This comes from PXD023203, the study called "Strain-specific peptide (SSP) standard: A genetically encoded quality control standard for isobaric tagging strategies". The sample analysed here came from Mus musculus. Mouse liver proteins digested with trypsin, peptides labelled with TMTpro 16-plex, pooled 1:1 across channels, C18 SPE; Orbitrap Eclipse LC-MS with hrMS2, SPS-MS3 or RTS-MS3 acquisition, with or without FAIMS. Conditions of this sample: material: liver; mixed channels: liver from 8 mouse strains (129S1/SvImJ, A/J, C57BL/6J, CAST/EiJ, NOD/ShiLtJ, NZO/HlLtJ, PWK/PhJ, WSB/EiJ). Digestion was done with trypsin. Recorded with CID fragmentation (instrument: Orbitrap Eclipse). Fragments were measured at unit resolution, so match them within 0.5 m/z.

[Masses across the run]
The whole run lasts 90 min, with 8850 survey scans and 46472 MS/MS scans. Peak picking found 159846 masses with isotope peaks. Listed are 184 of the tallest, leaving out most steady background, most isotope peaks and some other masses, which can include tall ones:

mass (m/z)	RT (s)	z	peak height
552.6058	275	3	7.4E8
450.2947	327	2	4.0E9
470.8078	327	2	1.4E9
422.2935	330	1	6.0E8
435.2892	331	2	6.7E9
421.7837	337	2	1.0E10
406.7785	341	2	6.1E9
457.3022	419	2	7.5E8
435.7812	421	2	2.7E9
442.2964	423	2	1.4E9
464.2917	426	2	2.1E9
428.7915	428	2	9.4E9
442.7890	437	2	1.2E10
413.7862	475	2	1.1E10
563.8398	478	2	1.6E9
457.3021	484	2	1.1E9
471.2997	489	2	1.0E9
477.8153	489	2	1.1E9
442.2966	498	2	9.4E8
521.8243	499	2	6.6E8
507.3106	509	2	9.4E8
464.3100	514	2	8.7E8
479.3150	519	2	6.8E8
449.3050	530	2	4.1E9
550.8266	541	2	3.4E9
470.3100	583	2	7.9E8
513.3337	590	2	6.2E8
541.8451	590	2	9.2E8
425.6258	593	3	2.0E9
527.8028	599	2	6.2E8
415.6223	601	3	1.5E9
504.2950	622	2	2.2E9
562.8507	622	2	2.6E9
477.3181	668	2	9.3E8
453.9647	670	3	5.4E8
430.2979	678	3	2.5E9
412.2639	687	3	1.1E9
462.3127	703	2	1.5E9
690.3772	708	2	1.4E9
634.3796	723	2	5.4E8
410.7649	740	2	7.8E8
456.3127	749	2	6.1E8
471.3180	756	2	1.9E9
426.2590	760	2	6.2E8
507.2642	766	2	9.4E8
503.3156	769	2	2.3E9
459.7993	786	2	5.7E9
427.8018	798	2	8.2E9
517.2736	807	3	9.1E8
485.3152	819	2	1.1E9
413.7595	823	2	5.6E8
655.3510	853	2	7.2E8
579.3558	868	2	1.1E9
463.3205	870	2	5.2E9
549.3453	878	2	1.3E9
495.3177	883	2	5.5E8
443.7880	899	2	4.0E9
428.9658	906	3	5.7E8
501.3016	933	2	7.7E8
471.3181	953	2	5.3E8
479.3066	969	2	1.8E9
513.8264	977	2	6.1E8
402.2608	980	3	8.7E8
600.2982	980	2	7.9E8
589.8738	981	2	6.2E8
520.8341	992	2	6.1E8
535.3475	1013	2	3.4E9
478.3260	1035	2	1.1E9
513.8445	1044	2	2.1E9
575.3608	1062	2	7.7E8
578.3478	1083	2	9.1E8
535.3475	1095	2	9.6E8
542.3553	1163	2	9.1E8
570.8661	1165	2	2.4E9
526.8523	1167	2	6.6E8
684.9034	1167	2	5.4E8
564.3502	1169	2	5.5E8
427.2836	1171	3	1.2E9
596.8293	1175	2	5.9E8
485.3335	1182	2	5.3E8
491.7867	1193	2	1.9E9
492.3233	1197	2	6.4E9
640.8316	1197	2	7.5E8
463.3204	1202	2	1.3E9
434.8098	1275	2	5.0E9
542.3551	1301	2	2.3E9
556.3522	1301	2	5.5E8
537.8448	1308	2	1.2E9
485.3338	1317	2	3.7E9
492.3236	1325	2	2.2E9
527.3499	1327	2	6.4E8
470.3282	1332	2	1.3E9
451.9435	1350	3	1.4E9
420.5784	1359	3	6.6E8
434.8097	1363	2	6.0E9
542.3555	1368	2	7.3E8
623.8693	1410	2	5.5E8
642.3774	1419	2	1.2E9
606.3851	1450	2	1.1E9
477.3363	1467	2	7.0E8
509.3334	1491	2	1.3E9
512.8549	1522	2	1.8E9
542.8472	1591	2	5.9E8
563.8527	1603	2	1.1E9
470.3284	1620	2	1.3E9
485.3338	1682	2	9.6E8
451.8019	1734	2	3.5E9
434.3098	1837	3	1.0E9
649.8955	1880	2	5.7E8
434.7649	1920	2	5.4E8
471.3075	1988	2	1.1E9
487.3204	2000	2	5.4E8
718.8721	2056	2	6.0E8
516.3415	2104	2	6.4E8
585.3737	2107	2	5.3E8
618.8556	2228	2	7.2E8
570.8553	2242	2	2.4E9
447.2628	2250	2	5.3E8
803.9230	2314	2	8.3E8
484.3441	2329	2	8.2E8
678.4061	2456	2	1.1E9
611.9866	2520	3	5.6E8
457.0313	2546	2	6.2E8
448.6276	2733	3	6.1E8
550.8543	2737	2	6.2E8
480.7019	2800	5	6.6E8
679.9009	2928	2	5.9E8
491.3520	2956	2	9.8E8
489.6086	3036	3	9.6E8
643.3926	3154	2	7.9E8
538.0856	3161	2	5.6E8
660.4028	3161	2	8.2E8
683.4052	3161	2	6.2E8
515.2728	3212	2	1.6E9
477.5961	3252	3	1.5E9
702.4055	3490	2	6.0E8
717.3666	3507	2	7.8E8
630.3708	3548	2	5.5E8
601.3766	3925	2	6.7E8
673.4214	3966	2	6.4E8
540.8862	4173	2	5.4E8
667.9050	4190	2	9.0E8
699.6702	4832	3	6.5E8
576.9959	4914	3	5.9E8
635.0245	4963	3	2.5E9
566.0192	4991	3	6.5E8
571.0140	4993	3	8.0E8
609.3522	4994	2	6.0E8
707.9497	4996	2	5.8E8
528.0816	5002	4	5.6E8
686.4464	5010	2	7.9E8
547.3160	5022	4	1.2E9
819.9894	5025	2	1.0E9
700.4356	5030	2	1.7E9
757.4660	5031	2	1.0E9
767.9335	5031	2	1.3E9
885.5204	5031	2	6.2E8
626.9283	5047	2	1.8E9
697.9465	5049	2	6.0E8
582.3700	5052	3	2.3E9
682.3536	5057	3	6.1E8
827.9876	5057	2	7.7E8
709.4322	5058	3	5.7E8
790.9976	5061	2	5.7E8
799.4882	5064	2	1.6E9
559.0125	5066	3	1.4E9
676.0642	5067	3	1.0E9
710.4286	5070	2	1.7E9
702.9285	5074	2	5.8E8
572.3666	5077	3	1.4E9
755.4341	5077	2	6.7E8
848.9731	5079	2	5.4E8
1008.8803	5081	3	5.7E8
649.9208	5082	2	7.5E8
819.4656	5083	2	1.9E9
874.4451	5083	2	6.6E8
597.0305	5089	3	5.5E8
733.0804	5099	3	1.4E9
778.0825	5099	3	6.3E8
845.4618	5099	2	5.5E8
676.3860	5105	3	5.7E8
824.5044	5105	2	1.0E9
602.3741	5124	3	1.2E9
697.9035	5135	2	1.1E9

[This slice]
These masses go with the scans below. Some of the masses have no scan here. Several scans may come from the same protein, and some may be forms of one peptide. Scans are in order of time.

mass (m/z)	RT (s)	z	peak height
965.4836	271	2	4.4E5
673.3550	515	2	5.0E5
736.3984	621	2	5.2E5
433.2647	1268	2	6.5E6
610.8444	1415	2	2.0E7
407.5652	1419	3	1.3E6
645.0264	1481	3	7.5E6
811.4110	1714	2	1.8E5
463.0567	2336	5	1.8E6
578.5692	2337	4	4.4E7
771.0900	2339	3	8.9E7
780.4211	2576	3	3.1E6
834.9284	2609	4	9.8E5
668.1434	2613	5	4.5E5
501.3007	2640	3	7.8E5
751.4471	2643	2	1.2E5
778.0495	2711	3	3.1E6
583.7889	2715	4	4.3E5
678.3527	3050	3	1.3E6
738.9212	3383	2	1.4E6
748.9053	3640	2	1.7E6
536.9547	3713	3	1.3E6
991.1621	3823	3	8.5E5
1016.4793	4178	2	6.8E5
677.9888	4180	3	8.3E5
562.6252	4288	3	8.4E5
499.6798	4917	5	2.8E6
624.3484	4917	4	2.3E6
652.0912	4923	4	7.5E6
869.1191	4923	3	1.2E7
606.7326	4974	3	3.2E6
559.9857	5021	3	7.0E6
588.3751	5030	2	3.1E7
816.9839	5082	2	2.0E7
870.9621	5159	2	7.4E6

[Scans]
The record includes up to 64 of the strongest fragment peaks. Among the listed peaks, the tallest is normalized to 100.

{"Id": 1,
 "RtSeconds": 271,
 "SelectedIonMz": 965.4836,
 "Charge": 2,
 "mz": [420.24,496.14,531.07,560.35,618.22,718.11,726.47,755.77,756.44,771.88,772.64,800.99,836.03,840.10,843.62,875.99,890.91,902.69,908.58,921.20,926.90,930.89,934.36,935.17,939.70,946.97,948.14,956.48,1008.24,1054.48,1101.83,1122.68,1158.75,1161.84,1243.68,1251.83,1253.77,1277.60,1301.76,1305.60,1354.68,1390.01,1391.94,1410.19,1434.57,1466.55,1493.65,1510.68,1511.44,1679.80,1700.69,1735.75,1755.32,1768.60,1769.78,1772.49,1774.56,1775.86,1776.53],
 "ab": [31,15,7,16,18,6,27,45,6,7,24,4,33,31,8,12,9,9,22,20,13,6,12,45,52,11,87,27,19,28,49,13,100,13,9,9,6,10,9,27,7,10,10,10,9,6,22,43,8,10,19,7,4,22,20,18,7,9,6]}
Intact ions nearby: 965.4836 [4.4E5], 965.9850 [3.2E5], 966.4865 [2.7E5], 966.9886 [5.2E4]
Peak assignments:
* 420.24 = b1
* 618.22 = b3-17
* 718.11 = b10^2
* 755.77 = y13^2
* 908.58 = b6-18
* 956.48 = precursor-18^2
* 1054.48 = b7
* 1158.75 = y10
* 1277.60 = y11-18 or a9
* 1305.60 = b9
* 1434.57 = b10
* 1493.65 = y13-17
* 1510.68 = y13
Top hit: (tmtpro)-DTNHGPQNHEAHLR, 99%

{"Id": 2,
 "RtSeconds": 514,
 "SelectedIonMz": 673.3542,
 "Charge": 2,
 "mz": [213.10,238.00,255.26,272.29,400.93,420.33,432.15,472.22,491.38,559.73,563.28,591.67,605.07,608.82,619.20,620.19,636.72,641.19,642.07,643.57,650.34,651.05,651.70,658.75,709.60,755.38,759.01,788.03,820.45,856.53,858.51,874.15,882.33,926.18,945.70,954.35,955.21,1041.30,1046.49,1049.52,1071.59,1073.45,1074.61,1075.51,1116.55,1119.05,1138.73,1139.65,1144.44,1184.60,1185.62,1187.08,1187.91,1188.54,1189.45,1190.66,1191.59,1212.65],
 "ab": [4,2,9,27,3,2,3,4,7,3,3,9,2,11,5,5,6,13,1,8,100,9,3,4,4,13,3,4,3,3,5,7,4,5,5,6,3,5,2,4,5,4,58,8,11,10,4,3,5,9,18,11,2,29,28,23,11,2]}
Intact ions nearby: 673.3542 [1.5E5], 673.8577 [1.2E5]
Peak assignments:
* 255.26 = y2-17
* 272.29 = y2
* 472.22 = y4
* 563.28 = a3
* 591.67 = b3
* 641.19 = y6-17
* 642.07 = y6-17+i
* 755.38 = y7
* 856.53 = b6-18
* 945.70 = b7
* 1074.61 = b8
* 1075.51 = b8+i
Top hit: (tmtpro)-SAQPAS(fo)AEPR, 50%; (tmtpro)-S(fo)AQPASAEPR, 40%
These differ only in where the modification sits.

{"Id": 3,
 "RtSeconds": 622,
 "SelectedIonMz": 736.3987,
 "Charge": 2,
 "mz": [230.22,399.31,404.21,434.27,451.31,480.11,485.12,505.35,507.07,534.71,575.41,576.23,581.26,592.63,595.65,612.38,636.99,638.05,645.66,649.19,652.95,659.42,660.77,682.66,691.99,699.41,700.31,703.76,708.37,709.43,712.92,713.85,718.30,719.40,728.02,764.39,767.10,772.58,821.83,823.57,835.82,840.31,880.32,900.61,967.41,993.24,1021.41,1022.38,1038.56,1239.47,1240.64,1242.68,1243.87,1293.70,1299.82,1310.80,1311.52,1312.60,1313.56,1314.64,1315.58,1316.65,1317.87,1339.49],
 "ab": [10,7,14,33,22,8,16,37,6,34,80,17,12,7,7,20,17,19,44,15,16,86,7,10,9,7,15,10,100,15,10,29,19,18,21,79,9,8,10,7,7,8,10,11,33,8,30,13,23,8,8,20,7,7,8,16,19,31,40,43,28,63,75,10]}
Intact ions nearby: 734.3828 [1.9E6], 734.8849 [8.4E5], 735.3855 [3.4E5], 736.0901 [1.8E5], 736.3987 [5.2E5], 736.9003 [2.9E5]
Peak assignments:
* 434.27 = b1
* 451.31 = y1
* 505.35 = b2
* 708.37 = y4
* 709.43 = y4+i
* 764.39 = b5
* 823.57 = y5
* 880.32 = y6
* 967.41 = y7
* 1021.41 = b8
* 1022.38 = b8+i
* 1038.56 = y8
Top hit: (tmtpro)-EASGDAGEK(tmtpro), 99%

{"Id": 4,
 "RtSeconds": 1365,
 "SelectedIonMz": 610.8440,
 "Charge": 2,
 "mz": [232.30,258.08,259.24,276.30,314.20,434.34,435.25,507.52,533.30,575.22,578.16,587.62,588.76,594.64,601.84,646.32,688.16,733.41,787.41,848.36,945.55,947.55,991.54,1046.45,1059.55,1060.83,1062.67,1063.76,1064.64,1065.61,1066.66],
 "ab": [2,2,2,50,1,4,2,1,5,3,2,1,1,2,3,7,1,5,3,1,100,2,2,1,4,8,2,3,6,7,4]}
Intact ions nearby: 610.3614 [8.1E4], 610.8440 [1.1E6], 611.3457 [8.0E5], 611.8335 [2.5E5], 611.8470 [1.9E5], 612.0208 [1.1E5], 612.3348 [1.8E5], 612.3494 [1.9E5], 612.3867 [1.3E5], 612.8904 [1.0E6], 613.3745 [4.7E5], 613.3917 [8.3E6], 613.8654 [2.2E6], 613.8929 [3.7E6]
Peak assignments:
* 258.08 = y2-18
* 276.30 = y2
* 434.34 = b1
* 533.30 = b2
* 575.22 = y5
* 601.84 = precursor-18^2
* 646.32 = b3
* 733.41 = b4
* 787.41 = y7
* 945.55 = b6
Top hit: (tmtpro)-EVISPDTR, 99%

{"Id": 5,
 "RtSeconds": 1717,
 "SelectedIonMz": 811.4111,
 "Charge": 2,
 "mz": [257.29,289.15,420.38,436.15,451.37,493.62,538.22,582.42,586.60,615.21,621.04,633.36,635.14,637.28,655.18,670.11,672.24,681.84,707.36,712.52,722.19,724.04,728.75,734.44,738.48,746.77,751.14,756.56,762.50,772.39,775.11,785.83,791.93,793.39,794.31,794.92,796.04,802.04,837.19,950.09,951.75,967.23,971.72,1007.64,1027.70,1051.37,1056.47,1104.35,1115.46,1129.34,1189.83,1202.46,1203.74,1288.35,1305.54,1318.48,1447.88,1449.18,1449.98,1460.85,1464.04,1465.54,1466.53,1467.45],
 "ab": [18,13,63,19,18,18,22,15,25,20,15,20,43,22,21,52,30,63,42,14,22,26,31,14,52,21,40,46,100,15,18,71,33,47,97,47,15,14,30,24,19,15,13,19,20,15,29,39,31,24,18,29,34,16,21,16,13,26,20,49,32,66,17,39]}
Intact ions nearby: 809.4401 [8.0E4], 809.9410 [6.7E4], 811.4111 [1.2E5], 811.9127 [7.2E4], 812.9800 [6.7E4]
Peak assignments:
* 420.38 = b1
* 451.37 = y1
* 538.22 = y2
* 633.36 = b4-18
* 837.19 = b5
* 1115.46 = y7
* 1202.46 = y8
Top hit: (tmtpro)-DSSGWSC(cam)SK(tmtpro), 70%

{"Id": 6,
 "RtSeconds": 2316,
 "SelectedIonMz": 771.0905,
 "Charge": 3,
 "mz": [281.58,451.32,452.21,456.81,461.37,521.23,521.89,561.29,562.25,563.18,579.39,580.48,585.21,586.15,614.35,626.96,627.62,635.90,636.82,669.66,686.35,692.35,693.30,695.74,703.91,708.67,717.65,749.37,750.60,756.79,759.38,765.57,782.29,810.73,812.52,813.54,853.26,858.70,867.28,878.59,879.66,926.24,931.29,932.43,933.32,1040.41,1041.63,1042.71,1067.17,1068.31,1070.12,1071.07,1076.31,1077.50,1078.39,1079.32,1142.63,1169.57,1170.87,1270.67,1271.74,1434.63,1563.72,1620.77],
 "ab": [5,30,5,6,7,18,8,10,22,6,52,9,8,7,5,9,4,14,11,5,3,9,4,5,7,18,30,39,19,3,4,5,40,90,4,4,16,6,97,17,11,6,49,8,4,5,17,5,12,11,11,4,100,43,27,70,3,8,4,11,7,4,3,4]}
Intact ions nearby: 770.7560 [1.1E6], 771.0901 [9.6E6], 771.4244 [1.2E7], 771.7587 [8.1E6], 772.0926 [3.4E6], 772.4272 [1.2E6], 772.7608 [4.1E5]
Peak assignments:
* 451.32 = y1
* 452.21 = y1+i
* 456.81 = b5^2
* 461.37 = b1
* 521.23 = b6^2 or y6^2
* 561.29 = y2-18
* 579.39 = y2
* 580.48 = y2+i
* 585.21 = b8^2
* 626.96 = b9-18^2 or y9-18^2
* 635.90 = y9^2 or b9^2
* 686.35 = b3
* 692.35 = y3
* 693.30 = y3+i
* 708.67 = b10-18^2 or b10-17^2
* 717.65 = b10^2
* 749.37 = y4
* 782.29 = b11^2
* 810.73 = b12^2
* 867.28 = b13^2
* 878.59 = y5
* 879.66 = y5+i
* 926.24 = y14^2
* 931.29 = b14^2
* 1041.63 = y6
* 1042.71 = y6+i
* 1142.63 = y7
* 1169.57 = b8
* 1270.67 = y9 or b9
Top hit: (tmtpro)-RPQPEEGATYEGIQK(tmtpro), 99%

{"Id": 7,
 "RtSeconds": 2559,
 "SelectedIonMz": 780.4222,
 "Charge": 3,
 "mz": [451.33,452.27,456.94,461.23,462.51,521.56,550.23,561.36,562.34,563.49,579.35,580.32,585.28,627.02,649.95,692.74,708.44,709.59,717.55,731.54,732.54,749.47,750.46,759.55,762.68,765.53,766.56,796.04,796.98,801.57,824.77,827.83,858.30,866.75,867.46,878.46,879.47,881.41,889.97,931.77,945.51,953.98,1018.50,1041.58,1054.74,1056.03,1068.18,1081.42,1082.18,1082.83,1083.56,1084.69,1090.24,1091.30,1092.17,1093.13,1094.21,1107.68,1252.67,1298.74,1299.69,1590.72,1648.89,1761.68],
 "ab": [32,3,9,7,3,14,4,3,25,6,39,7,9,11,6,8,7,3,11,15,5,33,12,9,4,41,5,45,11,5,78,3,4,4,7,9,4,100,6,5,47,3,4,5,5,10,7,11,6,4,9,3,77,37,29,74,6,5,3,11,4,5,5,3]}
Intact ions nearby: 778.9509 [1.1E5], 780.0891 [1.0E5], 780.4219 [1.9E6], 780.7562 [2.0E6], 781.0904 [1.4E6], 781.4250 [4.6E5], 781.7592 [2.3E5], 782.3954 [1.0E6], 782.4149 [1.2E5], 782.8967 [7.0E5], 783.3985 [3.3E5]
Compared with scan 6, this peptide measures about 28.00 Da heavier. Shared peaks include that scan's b1, b5^2, b8^2, y1, y2, y4 and y5. Moved by the same mass, divided by the ion's charge: scan 6's b10^2 to 731.54, b11^2 to 796.04, b12^2 to 824.77, b13^2 to 881.41.
Peak assignments:
* 451.33 = y1
* 452.27 = y1+i
* 456.94 = b5^2
* 461.23 = b1
* 521.56 = b6^2 or y6^2
* 561.36 = y2-18
* 562.34 = y2-17
* 563.49 = y2-17+i
* 579.35 = y2
* 580.32 = y2+i
* 585.28 = b8^2
* 731.54 = b10^2
* 749.47 = y4
* 750.46 = y4+i
* 765.53 = b4-18
* 766.56 = b4-18+i
* 796.04 = b11^2
* 824.77 = b12^2
* 878.46 = y5
* 879.47 = y5+i
* 881.41 = b13^2
* 1298.74 = y9 or b9
* 1590.72 = b11
Top hit: (tmtpro)-RPQPEEGAT(fo)YEGIQK(tmtpro), 80%

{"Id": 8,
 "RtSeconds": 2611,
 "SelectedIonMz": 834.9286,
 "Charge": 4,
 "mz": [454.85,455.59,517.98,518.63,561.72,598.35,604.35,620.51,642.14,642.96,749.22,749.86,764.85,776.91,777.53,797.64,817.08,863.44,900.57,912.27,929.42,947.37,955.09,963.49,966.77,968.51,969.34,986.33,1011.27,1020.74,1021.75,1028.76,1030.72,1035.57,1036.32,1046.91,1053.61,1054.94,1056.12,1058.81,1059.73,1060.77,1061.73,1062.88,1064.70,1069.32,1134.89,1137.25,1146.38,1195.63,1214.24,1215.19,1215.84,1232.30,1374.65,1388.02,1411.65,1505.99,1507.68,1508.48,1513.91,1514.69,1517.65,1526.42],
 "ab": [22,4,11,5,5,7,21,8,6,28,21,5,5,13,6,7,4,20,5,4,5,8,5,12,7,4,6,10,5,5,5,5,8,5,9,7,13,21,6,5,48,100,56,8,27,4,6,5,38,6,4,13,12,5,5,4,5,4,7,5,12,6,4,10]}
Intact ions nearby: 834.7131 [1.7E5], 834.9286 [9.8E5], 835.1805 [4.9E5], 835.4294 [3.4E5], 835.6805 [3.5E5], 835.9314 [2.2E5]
Peak assignments:
* 454.85 = y5^2
* 604.35 = y10^3
* 642.96 = y11^3
* 749.22 = b4
* 776.91 = y8^2
* 863.44 = y17^3
* 929.42 = b6-18
* 947.37 = b6
* 963.49 = y11^2
* 1064.70 = y13^2
* 1146.38 = y14^2
* 1195.63 = y15^2
* 1215.19 = b16^2
* 1411.65 = b10
* 1526.42 = b11
Top hit: (tmtpro)-EGEEPTVYSDDEEPK(tmtpro)DETARK(tmtpro), 99%

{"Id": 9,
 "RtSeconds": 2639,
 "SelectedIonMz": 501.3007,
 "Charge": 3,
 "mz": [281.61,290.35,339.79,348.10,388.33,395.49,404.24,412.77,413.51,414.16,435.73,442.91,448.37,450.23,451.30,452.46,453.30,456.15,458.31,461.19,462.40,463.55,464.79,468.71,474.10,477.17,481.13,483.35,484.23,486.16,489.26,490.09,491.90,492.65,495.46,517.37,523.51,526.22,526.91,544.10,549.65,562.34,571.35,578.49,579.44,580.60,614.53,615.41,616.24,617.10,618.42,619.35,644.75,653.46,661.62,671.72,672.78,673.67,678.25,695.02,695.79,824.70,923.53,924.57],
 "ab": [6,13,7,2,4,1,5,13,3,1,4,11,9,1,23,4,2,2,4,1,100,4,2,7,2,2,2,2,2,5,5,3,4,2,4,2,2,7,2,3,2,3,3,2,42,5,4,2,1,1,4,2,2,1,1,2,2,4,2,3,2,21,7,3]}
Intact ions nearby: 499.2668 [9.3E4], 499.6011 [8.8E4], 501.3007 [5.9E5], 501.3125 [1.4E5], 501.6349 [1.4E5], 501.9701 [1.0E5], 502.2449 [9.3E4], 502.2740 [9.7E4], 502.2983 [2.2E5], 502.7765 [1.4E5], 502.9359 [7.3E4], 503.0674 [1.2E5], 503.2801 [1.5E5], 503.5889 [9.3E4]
Peak assignments:
* 290.35 = y2^2
* 412.77 = b4^2
* 451.30 = y1
* 452.46 = y1+i
* 462.40 = b5^2
* 562.34 = y2-17
* 579.44 = y2
* 580.60 = y2+i
* 923.53 = b5
* 924.57 = b5+i
Top hit: (tmtpro)-VYQEVQK(tmtpro), 99%

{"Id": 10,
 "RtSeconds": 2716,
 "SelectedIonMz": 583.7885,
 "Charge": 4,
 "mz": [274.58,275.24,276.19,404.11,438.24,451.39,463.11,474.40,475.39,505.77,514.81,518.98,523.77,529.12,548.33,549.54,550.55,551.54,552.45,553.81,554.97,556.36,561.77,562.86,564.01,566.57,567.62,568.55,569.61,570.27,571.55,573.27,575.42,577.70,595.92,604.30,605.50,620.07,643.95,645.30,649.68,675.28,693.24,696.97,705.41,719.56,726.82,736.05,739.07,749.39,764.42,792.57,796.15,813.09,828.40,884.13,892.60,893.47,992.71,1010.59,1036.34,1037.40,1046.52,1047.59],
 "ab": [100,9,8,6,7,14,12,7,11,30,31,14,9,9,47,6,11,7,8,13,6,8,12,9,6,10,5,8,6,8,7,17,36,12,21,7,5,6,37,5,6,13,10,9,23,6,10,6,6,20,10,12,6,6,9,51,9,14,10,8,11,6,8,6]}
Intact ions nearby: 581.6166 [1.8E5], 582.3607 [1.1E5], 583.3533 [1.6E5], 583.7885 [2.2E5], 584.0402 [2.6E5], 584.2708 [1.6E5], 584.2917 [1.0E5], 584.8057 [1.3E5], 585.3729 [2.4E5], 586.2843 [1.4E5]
Against scan 8, the neutral mass is about 1004.56 Da lighter. The peaks in common include that scan's b4. Moved by the same mass, divided by the ion's charge: scan 8's y8^2 to 274.58 (y2^2 here), y14^2 to 643.95 (y8^2 here), y15^2 to 693.24 (y9^2 here).
Peak assignments:
* 274.58 = y2^2
* 451.39 = y1
* 514.81 = b7-18^2
* 518.98 = y6^2
* 523.77 = b7^2
* 548.33 = y2
* 643.95 = y8^2
* 693.24 = y9^2
* 749.39 = b4
* 792.57 = y11^2
* 828.40 = b12^2 or b5-18
* 884.13 = b13-18^2
* 1036.34 = y6
* 1037.40 = y6+i
* 1046.52 = b7
* 1047.59 = b7+i
Top hit: (tmtpro)-EGEEPTVYSDDEEPK(tmtpro), 99%

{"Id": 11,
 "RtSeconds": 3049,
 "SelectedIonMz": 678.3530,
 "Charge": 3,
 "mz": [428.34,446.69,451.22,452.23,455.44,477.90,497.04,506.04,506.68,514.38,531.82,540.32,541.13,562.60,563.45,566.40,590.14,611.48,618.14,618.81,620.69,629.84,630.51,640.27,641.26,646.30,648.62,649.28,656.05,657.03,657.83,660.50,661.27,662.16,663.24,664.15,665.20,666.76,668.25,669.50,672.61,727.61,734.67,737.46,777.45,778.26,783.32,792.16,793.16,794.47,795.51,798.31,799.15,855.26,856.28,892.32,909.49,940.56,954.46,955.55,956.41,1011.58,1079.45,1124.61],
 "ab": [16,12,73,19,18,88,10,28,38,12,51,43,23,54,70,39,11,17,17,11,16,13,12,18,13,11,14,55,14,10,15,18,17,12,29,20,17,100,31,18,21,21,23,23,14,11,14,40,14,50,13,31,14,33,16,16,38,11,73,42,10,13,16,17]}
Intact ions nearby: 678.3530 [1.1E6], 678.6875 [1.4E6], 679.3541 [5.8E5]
Peak assignments:
* 451.22 = y1
* 452.23 = y1+i
* 455.44 = y6^2
* 477.90 = b7^2
* 506.68 = b8^2
* 540.32 = y8^2
* 562.60 = b9^2
* 566.40 = y2
* 590.14 = y9^2
* 620.69 = b10^2
* 640.27 = b3
* 649.28 = b11^2
* 672.61 = precursor-18^3
* 734.67 = b13^2
* 737.46 = y4
* 777.45 = y5-17
* 792.16 = b14^2
* 794.47 = y5
* 795.51 = y5+i
* 798.31 = b5
* 799.15 = b5+i
* 855.26 = b6
* 856.28 = b6+i
* 909.49 = y6
* 954.46 = b7
* 955.55 = b7+i
* 1011.58 = b8
* 1079.45 = y8
* 1124.61 = b9
Top hit: (tmtpro)-GYDSAGVGLDGGNDK(tmtpro), 99%

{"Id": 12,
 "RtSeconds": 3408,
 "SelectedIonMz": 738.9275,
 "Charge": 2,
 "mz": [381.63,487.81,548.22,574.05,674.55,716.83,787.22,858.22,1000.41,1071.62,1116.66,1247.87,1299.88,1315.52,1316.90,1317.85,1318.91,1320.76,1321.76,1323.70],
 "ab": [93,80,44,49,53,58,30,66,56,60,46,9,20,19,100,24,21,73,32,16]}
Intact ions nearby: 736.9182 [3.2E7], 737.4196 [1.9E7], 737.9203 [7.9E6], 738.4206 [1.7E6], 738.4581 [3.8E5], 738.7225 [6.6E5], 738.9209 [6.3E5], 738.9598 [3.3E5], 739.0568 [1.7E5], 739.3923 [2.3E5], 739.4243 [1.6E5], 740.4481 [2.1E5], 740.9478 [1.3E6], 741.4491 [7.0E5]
Peak assignments:
* 548.22 = b3
* 574.05 = y6
* 787.22 = y9
* 858.22 = y10
* 1000.41 = y12
* 1071.62 = y13
* 1116.66 = b11
Top hit: (tmtpro)-TAAAAAAAAAAVSR, 99%

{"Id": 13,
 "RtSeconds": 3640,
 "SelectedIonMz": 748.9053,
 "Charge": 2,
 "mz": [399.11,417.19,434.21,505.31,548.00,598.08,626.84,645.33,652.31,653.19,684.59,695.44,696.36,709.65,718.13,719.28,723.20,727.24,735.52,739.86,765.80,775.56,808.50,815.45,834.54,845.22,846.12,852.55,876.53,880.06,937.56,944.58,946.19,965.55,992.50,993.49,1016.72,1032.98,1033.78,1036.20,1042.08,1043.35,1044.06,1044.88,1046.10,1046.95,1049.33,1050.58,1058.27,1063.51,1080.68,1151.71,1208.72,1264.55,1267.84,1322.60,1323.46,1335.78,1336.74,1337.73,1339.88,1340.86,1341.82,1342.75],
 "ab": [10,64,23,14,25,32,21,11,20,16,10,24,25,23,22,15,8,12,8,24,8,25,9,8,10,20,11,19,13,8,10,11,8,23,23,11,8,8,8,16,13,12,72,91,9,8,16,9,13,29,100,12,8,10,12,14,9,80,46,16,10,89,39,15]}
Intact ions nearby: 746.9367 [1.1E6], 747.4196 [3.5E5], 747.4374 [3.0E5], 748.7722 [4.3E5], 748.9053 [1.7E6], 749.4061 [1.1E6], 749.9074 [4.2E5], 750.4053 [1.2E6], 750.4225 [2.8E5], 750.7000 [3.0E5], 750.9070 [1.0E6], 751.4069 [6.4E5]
Peak assignments:
* 399.11 = y3-18
* 417.19 = y3
* 434.21 = b1
* 505.31 = b2
* 645.33 = y5
* 652.31 = b3
* 739.86 = precursor-18^2
* 834.54 = b5-18
* 852.55 = b5
* 937.56 = a6
* 965.55 = b6
* 992.50 = y8
* 993.49 = y8+i
* 1063.51 = y9
* 1080.68 = b7
* 1208.72 = b8
* 1322.60 = b9
* 1323.46 = b9+i
Top hit: (tmtpro)-EAFTVIDQNR, 99%

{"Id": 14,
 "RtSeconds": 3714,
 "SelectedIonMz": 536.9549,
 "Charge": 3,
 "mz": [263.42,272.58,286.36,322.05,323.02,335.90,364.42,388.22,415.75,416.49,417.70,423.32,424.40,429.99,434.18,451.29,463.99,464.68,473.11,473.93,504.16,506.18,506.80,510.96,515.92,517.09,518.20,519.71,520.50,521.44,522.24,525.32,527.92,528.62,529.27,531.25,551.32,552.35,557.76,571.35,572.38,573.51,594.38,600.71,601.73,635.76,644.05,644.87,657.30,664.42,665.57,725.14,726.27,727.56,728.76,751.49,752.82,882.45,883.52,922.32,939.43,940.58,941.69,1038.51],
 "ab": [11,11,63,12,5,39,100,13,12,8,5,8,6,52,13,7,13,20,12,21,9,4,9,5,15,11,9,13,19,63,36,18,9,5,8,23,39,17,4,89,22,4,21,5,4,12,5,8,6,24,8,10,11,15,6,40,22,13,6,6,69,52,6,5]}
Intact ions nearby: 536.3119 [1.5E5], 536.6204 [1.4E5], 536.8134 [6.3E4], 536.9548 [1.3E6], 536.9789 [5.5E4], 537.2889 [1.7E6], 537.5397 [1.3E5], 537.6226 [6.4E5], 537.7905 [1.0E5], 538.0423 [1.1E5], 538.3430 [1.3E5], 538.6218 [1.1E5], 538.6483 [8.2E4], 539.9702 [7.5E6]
Peak assignments:
* 286.36 = b2^2
* 335.90 = b3^2
* 364.42 = b4^2
* 423.32 = y3
* 429.99 = b5^2
* 434.18 = b1
* 510.96 = y9-18^2
* 519.71 = y9^2
* 531.25 = precursor-18^3
* 551.32 = y4
* 552.35 = y4+i
* 571.35 = b2
* 572.38 = b2+i
* 664.42 = y5
* 665.57 = y5+i
* 727.56 = b4
* 728.76 = b4+i
* 751.49 = y6
* 882.45 = y7
* 883.52 = y7+i
* 939.43 = y8
* 940.58 = y8+i
* 1038.51 = y9
Top hit: (tmtpro)-T(fo)HVGMSIQTFR, 90%

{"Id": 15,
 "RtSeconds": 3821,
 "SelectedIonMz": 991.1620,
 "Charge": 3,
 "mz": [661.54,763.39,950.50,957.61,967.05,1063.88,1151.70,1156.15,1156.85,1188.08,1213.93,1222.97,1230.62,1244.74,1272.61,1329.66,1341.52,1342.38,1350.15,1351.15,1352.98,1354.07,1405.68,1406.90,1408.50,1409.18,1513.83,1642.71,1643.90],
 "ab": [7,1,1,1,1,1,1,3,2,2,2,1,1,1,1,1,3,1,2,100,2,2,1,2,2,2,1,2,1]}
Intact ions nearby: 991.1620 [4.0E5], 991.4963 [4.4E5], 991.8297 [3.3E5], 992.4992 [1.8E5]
Peak assignments:
* 661.54 = b3
* 1156.15 = y22^2
* 1341.52 = b23-18^2
* 1351.15 = b23^2
Top hit: (tmtpro)-QLDGGPADESGPRPVQYVESTPDPR, 90%

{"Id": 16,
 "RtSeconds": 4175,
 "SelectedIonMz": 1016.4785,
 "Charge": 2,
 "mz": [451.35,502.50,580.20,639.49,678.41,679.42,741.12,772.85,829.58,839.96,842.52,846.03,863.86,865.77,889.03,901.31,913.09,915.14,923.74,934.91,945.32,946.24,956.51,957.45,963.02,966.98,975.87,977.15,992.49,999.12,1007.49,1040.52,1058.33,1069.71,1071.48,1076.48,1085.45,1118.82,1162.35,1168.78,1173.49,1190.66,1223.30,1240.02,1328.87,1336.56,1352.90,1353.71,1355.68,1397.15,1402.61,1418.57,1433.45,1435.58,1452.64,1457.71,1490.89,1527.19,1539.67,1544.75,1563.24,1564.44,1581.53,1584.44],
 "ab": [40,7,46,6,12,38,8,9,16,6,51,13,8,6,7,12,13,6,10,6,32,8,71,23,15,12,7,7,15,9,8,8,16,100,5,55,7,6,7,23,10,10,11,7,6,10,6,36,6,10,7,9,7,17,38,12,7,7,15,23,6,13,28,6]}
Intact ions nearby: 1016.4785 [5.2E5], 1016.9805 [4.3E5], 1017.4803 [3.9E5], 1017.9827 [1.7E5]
Peak assignments:
* 451.35 = y1
* 580.20 = y2
* 679.42 = y3
* 772.85 = y10^2
* 842.52 = y4
* 923.74 = y13^2
* 945.32 = b9-18
* 946.24 = b9-18+i
* 956.51 = y5
* 957.45 = y5+i
* 1007.49 = precursor-18^2
* 1058.33 = b10-18
* 1069.71 = y6
* 1076.48 = b10
* 1168.78 = y7
* 1173.49 = b11-17
* 1190.66 = b11
* 1328.87 = y8
* 1336.56 = b12-17
* 1353.71 = b12
* 1435.58 = b13-17
* 1452.64 = b13
* 1457.71 = y9
* 1544.75 = y10
* 1581.53 = b14
Top hit: GEDGESEC(cam)VINYVEK(tmtpro), 99%

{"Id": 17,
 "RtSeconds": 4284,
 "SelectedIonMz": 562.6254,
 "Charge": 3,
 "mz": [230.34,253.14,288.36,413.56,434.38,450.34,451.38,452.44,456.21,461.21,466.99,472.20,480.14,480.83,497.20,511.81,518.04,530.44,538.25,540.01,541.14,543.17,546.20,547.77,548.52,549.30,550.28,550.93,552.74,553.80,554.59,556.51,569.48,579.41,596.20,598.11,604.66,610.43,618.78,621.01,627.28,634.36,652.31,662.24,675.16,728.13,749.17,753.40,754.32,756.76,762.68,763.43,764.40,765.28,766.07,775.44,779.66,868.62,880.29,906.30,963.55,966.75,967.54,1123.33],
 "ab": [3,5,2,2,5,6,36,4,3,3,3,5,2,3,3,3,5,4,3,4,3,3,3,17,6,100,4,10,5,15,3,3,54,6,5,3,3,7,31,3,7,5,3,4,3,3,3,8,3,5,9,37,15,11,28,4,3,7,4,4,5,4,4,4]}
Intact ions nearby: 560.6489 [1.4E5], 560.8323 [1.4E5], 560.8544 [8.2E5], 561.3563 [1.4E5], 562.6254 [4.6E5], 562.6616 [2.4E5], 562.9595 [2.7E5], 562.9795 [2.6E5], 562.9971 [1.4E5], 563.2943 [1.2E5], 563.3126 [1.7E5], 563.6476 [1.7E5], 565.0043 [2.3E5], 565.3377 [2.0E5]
Peak assignments:
* 518.04 = b6^2
* 549.30 = b2
* 550.28 = b2+i
* 569.48 = y10^2
* 652.31 = y6
* 728.13 = b10^2
* 753.40 = y7
* 754.32 = y7+i
Top hit: (tmtpro)-EDLRDTFAAMGR, 99%

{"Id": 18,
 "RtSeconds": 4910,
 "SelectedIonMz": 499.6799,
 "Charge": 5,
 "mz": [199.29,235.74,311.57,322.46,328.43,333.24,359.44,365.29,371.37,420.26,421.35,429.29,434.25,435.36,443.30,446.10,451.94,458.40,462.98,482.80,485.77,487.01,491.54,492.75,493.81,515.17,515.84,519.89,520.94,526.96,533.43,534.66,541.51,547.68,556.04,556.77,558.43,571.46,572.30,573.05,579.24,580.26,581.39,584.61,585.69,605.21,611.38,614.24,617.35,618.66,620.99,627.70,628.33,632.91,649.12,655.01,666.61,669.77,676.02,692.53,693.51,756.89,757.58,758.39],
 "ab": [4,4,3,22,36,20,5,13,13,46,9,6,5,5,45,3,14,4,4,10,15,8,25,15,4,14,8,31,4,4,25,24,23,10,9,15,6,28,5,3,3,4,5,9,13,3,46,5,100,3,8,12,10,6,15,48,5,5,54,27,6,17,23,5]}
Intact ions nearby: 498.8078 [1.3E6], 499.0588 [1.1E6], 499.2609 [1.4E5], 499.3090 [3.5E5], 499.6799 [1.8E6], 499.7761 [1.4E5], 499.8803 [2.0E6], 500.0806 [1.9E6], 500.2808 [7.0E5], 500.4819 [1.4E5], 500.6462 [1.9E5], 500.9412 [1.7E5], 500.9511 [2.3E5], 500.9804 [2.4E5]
Peak assignments:
* 333.24 = y3
* 420.26 = b1
* 421.35 = b1+i
* 533.43 = b2
* 556.77 = y9^2
* 571.46 = b7^2
* 581.39 = y5-18
* 617.35 = y15^3
* 620.99 = y10^2
* 655.01 = y16^3
* 676.02 = b14^3
* 692.53 = b9^2 or y17^3
* 756.89 = b10^2
Top hit: (tmtpro)-DILLRPELEELRNEHSAR, 99%

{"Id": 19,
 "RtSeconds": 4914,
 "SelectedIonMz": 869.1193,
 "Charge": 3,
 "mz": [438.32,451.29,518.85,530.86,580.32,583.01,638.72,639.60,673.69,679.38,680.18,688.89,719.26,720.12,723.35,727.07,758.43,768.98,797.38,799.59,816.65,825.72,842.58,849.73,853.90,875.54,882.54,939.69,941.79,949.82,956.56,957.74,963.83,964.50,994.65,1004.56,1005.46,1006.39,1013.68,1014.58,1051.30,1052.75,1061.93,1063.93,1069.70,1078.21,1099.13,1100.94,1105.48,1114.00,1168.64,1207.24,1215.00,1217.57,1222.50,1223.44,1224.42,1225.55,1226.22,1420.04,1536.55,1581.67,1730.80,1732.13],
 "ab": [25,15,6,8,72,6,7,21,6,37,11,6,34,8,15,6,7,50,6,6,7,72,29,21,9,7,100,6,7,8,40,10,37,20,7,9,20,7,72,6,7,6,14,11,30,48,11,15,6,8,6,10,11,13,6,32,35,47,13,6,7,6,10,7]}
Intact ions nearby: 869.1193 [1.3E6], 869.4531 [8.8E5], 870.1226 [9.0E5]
Against scan 16, this peptide measures about 573.39 Da heavier. Shared peaks include that scan's y1, y2, y3, y4, y5, y6 and y7.
Peak assignments:
* 438.32 = b5^2
* 451.29 = y1
* 580.32 = y2
* 639.60 = b9^2
* 679.38 = y3
* 680.18 = y3+i
* 719.26 = b10^2
* 768.98 = b11^2
* 816.65 = b12-18^2
* 825.72 = b12^2
* 842.58 = y4
* 875.54 = b5
* 882.54 = b13^2
* 956.56 = y5
* 957.74 = y5+i
* 963.83 = b14^2
* 1004.56 = b15-18^2
* 1013.68 = b15^2
* 1052.75 = y6-17
* 1069.70 = y6
* 1078.21 = b16^2
* 1168.64 = y7
* 1536.55 = b11
* 1730.80 = y12
Top hit: (tmtpro)-LRGEDGESEC(cam)VINYVEK(tmtpro), 99%

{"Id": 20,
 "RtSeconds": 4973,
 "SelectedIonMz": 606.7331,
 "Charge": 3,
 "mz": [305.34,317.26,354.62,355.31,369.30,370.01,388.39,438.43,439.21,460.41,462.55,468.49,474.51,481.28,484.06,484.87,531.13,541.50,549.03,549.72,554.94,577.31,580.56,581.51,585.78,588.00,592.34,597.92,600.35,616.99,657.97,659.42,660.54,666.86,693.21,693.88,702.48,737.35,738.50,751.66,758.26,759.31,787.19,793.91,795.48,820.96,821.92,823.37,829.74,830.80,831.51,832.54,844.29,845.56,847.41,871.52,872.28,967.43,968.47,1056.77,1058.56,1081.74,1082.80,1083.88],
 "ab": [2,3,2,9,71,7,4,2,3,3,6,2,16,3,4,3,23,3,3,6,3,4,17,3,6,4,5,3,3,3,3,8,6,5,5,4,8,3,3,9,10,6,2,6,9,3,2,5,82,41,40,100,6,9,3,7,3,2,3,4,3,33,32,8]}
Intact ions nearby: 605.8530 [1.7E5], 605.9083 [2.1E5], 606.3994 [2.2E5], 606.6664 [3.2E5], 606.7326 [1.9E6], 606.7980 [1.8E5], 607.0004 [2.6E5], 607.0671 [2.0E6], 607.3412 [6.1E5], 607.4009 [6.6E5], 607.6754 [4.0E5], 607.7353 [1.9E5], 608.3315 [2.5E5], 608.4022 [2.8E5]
Peak assignments:
* 317.26 = y3
* 369.30 = b1^2
* 474.51 = b3^2
* 531.13 = b4^2
* 541.50 = y11^2
* 580.56 = b5^2
* 659.42 = y7
* 751.66 = b9^2
* 758.26 = y8
* 759.31 = y8+i
* 787.19 = b10^2
* 871.52 = y9
* 1081.74 = y11
Top hit: (tmtpro)-K(tmtpro)PILVATAVAAR, 99%

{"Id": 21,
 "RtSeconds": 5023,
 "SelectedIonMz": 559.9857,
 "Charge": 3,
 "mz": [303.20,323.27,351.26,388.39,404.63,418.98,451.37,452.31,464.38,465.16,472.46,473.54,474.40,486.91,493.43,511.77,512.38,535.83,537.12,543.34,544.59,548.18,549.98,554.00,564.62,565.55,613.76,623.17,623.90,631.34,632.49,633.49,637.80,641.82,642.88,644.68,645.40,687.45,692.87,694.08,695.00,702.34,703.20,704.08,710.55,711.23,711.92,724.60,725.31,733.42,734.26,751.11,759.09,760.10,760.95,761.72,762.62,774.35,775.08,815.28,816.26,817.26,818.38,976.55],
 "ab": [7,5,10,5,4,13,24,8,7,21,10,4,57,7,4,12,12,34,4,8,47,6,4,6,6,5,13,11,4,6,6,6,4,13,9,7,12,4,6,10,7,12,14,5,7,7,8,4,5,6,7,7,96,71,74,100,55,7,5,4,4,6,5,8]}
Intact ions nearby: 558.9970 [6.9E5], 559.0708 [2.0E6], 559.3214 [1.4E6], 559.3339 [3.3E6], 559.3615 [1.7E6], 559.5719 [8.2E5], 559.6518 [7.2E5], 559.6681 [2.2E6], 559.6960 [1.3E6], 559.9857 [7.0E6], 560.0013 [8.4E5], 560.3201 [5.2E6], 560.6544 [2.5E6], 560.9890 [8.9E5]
Peak assignments: no assignments
Top hit: no reliable match

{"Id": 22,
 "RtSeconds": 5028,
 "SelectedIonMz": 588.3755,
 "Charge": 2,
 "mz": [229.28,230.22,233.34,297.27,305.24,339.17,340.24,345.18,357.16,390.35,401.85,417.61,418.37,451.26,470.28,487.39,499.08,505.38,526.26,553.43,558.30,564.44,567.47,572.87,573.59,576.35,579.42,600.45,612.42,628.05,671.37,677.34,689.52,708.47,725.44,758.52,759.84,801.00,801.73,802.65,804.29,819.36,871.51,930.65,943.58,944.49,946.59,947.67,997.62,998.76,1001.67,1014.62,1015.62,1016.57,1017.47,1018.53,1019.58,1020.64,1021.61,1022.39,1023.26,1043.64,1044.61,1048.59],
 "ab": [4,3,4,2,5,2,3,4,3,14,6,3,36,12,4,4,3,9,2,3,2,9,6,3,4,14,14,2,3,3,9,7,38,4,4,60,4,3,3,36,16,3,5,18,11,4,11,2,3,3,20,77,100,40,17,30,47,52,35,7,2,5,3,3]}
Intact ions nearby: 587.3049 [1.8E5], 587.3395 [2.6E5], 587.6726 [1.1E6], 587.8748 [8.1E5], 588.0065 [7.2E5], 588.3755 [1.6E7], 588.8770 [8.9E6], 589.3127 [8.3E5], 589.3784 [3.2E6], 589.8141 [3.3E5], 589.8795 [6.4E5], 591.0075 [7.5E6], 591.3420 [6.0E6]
Peak assignments:
* 357.16 = y3-17
* 390.35 = a1
* 418.37 = b1
* 470.28 = y4-17
* 505.38 = b2
* 558.30 = b3-18
* 576.35 = b3
* 579.42 = precursor-18^2
* 600.45 = y5
* 671.37 = y6
* 689.52 = b4
* 758.52 = y7
* 802.65 = b5
* 930.65 = b6
* 1001.67 = b7
Top hit: (tmtpro)-ISALLQAR, 99%

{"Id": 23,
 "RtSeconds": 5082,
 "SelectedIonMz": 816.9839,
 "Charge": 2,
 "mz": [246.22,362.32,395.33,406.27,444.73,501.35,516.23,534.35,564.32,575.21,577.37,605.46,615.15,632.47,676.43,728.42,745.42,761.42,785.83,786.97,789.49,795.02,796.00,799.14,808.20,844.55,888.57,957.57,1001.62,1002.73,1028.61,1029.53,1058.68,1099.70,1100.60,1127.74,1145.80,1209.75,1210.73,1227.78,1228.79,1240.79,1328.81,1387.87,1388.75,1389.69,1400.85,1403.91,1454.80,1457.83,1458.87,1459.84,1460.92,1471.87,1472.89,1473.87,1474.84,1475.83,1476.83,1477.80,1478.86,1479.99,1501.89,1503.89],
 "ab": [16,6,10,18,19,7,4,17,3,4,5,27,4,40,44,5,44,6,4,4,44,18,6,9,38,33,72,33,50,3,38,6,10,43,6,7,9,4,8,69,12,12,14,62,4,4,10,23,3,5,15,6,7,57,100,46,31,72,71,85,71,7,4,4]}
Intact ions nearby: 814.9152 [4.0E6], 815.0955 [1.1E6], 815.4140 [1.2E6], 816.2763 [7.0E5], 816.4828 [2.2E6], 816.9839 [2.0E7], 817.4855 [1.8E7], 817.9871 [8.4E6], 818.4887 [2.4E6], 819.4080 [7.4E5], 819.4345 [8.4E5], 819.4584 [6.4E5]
Peak assignments:
* 246.22 = y2
* 406.27 = b1
* 516.23 = b2-18
* 534.35 = b2
* 575.21 = y5
* 577.37 = a3
* 605.46 = b3
* 632.47 = y6
* 676.43 = b4
* 728.42 = y7-17
* 745.42 = y7
* 761.42 = a5
* 789.49 = b5
* 808.20 = precursor-18^2
* 844.55 = y8
* 888.57 = b6
* 957.57 = y9
* 1001.62 = b7
* 1002.73 = b7+i
* 1028.61 = y10
* 1029.53 = y10+i
* 1058.68 = b8
* 1099.70 = y11
* 1100.60 = y11+i
* 1127.74 = b9-18
* 1145.80 = b9
* 1209.75 = y12-18
* 1210.73 = y12-17
* 1227.78 = y12
* 1228.79 = y12+i
* 1240.79 = b10-18
* 1387.87 = b11
* 1388.75 = b11+i
* 1458.87 = b12
* 1459.84 = b12+i
Top hit: (tmtpro)-TQAALVLGSLEAR, 99%

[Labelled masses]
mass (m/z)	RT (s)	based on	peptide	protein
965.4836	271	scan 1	(tmtpro)-DTNHGPQNHEAHLR	Aldh1l1
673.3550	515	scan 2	(tmtpro)-SAQPAS(fo)AEPR (site uncertain)	Tln1
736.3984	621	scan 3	(tmtpro)-EASGDAGEK(tmtpro)	Ddx21
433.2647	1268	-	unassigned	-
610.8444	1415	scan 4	(tmtpro)-EVISPDTR	Cyb5r3
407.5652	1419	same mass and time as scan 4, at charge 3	(tmtpro)-EVISPDTR	Cyb5r3
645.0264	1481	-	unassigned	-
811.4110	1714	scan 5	(tmtpro)-DSSGWSC(cam)SK(tmtpro) (uncertain)	Ddx3y, if the peptide is right
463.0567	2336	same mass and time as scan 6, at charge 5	(tmtpro)-RPQPEEGATYEGIQK(tmtpro)	Aldh1l1
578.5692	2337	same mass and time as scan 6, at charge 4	(tmtpro)-RPQPEEGATYEGIQK(tmtpro)	Aldh1l1
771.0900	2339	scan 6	(tmtpro)-RPQPEEGATYEGIQK(tmtpro)	Aldh1l1
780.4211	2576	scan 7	(tmtpro)-RPQPEEGAT(fo)YEGIQK(tmtpro) (uncertain)	Aldh1l1, if the peptide is right
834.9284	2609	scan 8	(tmtpro)-EGEEPTVYSDDEEPK(tmtpro)DETARK(tmtpro)	Pgrmc1
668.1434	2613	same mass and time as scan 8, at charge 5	(tmtpro)-EGEEPTVYSDDEEPK(tmtpro)DETARK(tmtpro)	Pgrmc1
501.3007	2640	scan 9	(tmtpro)-VYQEVQK(tmtpro)	Mrps15
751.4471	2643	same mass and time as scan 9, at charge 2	(tmtpro)-VYQEVQK(tmtpro)	Mrps15
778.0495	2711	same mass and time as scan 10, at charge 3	(tmtpro)-EGEEPTVYSDDEEPK(tmtpro)	Pgrmc1
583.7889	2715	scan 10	(tmtpro)-EGEEPTVYSDDEEPK(tmtpro)	Pgrmc1
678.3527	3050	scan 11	(tmtpro)-GYDSAGVGLDGGNDK(tmtpro)	Gfpt1
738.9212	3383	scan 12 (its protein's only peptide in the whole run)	(tmtpro)-TAAAAAAAAAAVSR	Zfp91 (rests on one peptide)
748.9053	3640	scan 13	(tmtpro)-EAFTVIDQNR	Myl11
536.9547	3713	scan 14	(tmtpro)-T(fo)HVGMSIQTFR	Aldh1l1
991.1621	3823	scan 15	(tmtpro)-QLDGGPADESGPRPVQYVESTPDPR	Mcrip2
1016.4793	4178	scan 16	GEDGESEC(cam)VINYVEK(tmtpro)	Aldh1l1
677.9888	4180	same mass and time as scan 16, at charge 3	GEDGESEC(cam)VINYVEK(tmtpro)	Aldh1l1
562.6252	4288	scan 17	(tmtpro)-EDLRDTFAAMGR	Myl11
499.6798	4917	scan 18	(tmtpro)-DILLRPELEELRNEHSAR	Cyb5r3
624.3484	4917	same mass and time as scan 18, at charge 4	(tmtpro)-DILLRPELEELRNEHSAR	Cyb5r3
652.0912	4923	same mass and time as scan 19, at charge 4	(tmtpro)-LRGEDGESEC(cam)VINYVEK(tmtpro)	Aldh1l1
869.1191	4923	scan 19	(tmtpro)-LRGEDGESEC(cam)VINYVEK(tmtpro)	Aldh1l1
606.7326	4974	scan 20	(tmtpro)-K(tmtpro)PILVATAVAAR	Ddx3y
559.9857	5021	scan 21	unassigned	-
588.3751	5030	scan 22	(tmtpro)-ISALLQAR	Pm20d1
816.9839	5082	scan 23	(tmtpro)-TQAALVLGSLEAR	Ftcd
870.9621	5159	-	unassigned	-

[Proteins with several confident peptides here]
- Scans 1, 6, 14, 16 and 19: 5 peptides of Cytosolic 10-formyltetrahydrofolate dehydrogenase (Aldh1l1, Q8R0Y6). These scans cover residues 191-205, 395-411, 521-531 and 743-756 of its 902 residues. Scan 7 may belong here too.
- Scans 4 and 18: 2 peptides of NADH-cytochrome b5 reductase 3 (Cyb5r3, Q9DCN2). These scans cover residues 51-58 and 215-232 of its 301 residues.
- Scans 8 and 10: 2 peptides of Membrane-associated progesterone receptor component 1 (Pgrmc1, O55022). These scans cover residues 173-193 of its 195 residues.
- Scans 13 and 17: 2 peptides of Myosin regulatory light chain 11 (Myl11, P97457). These scans cover residues 32-41 and 48-59 of its 169 residues.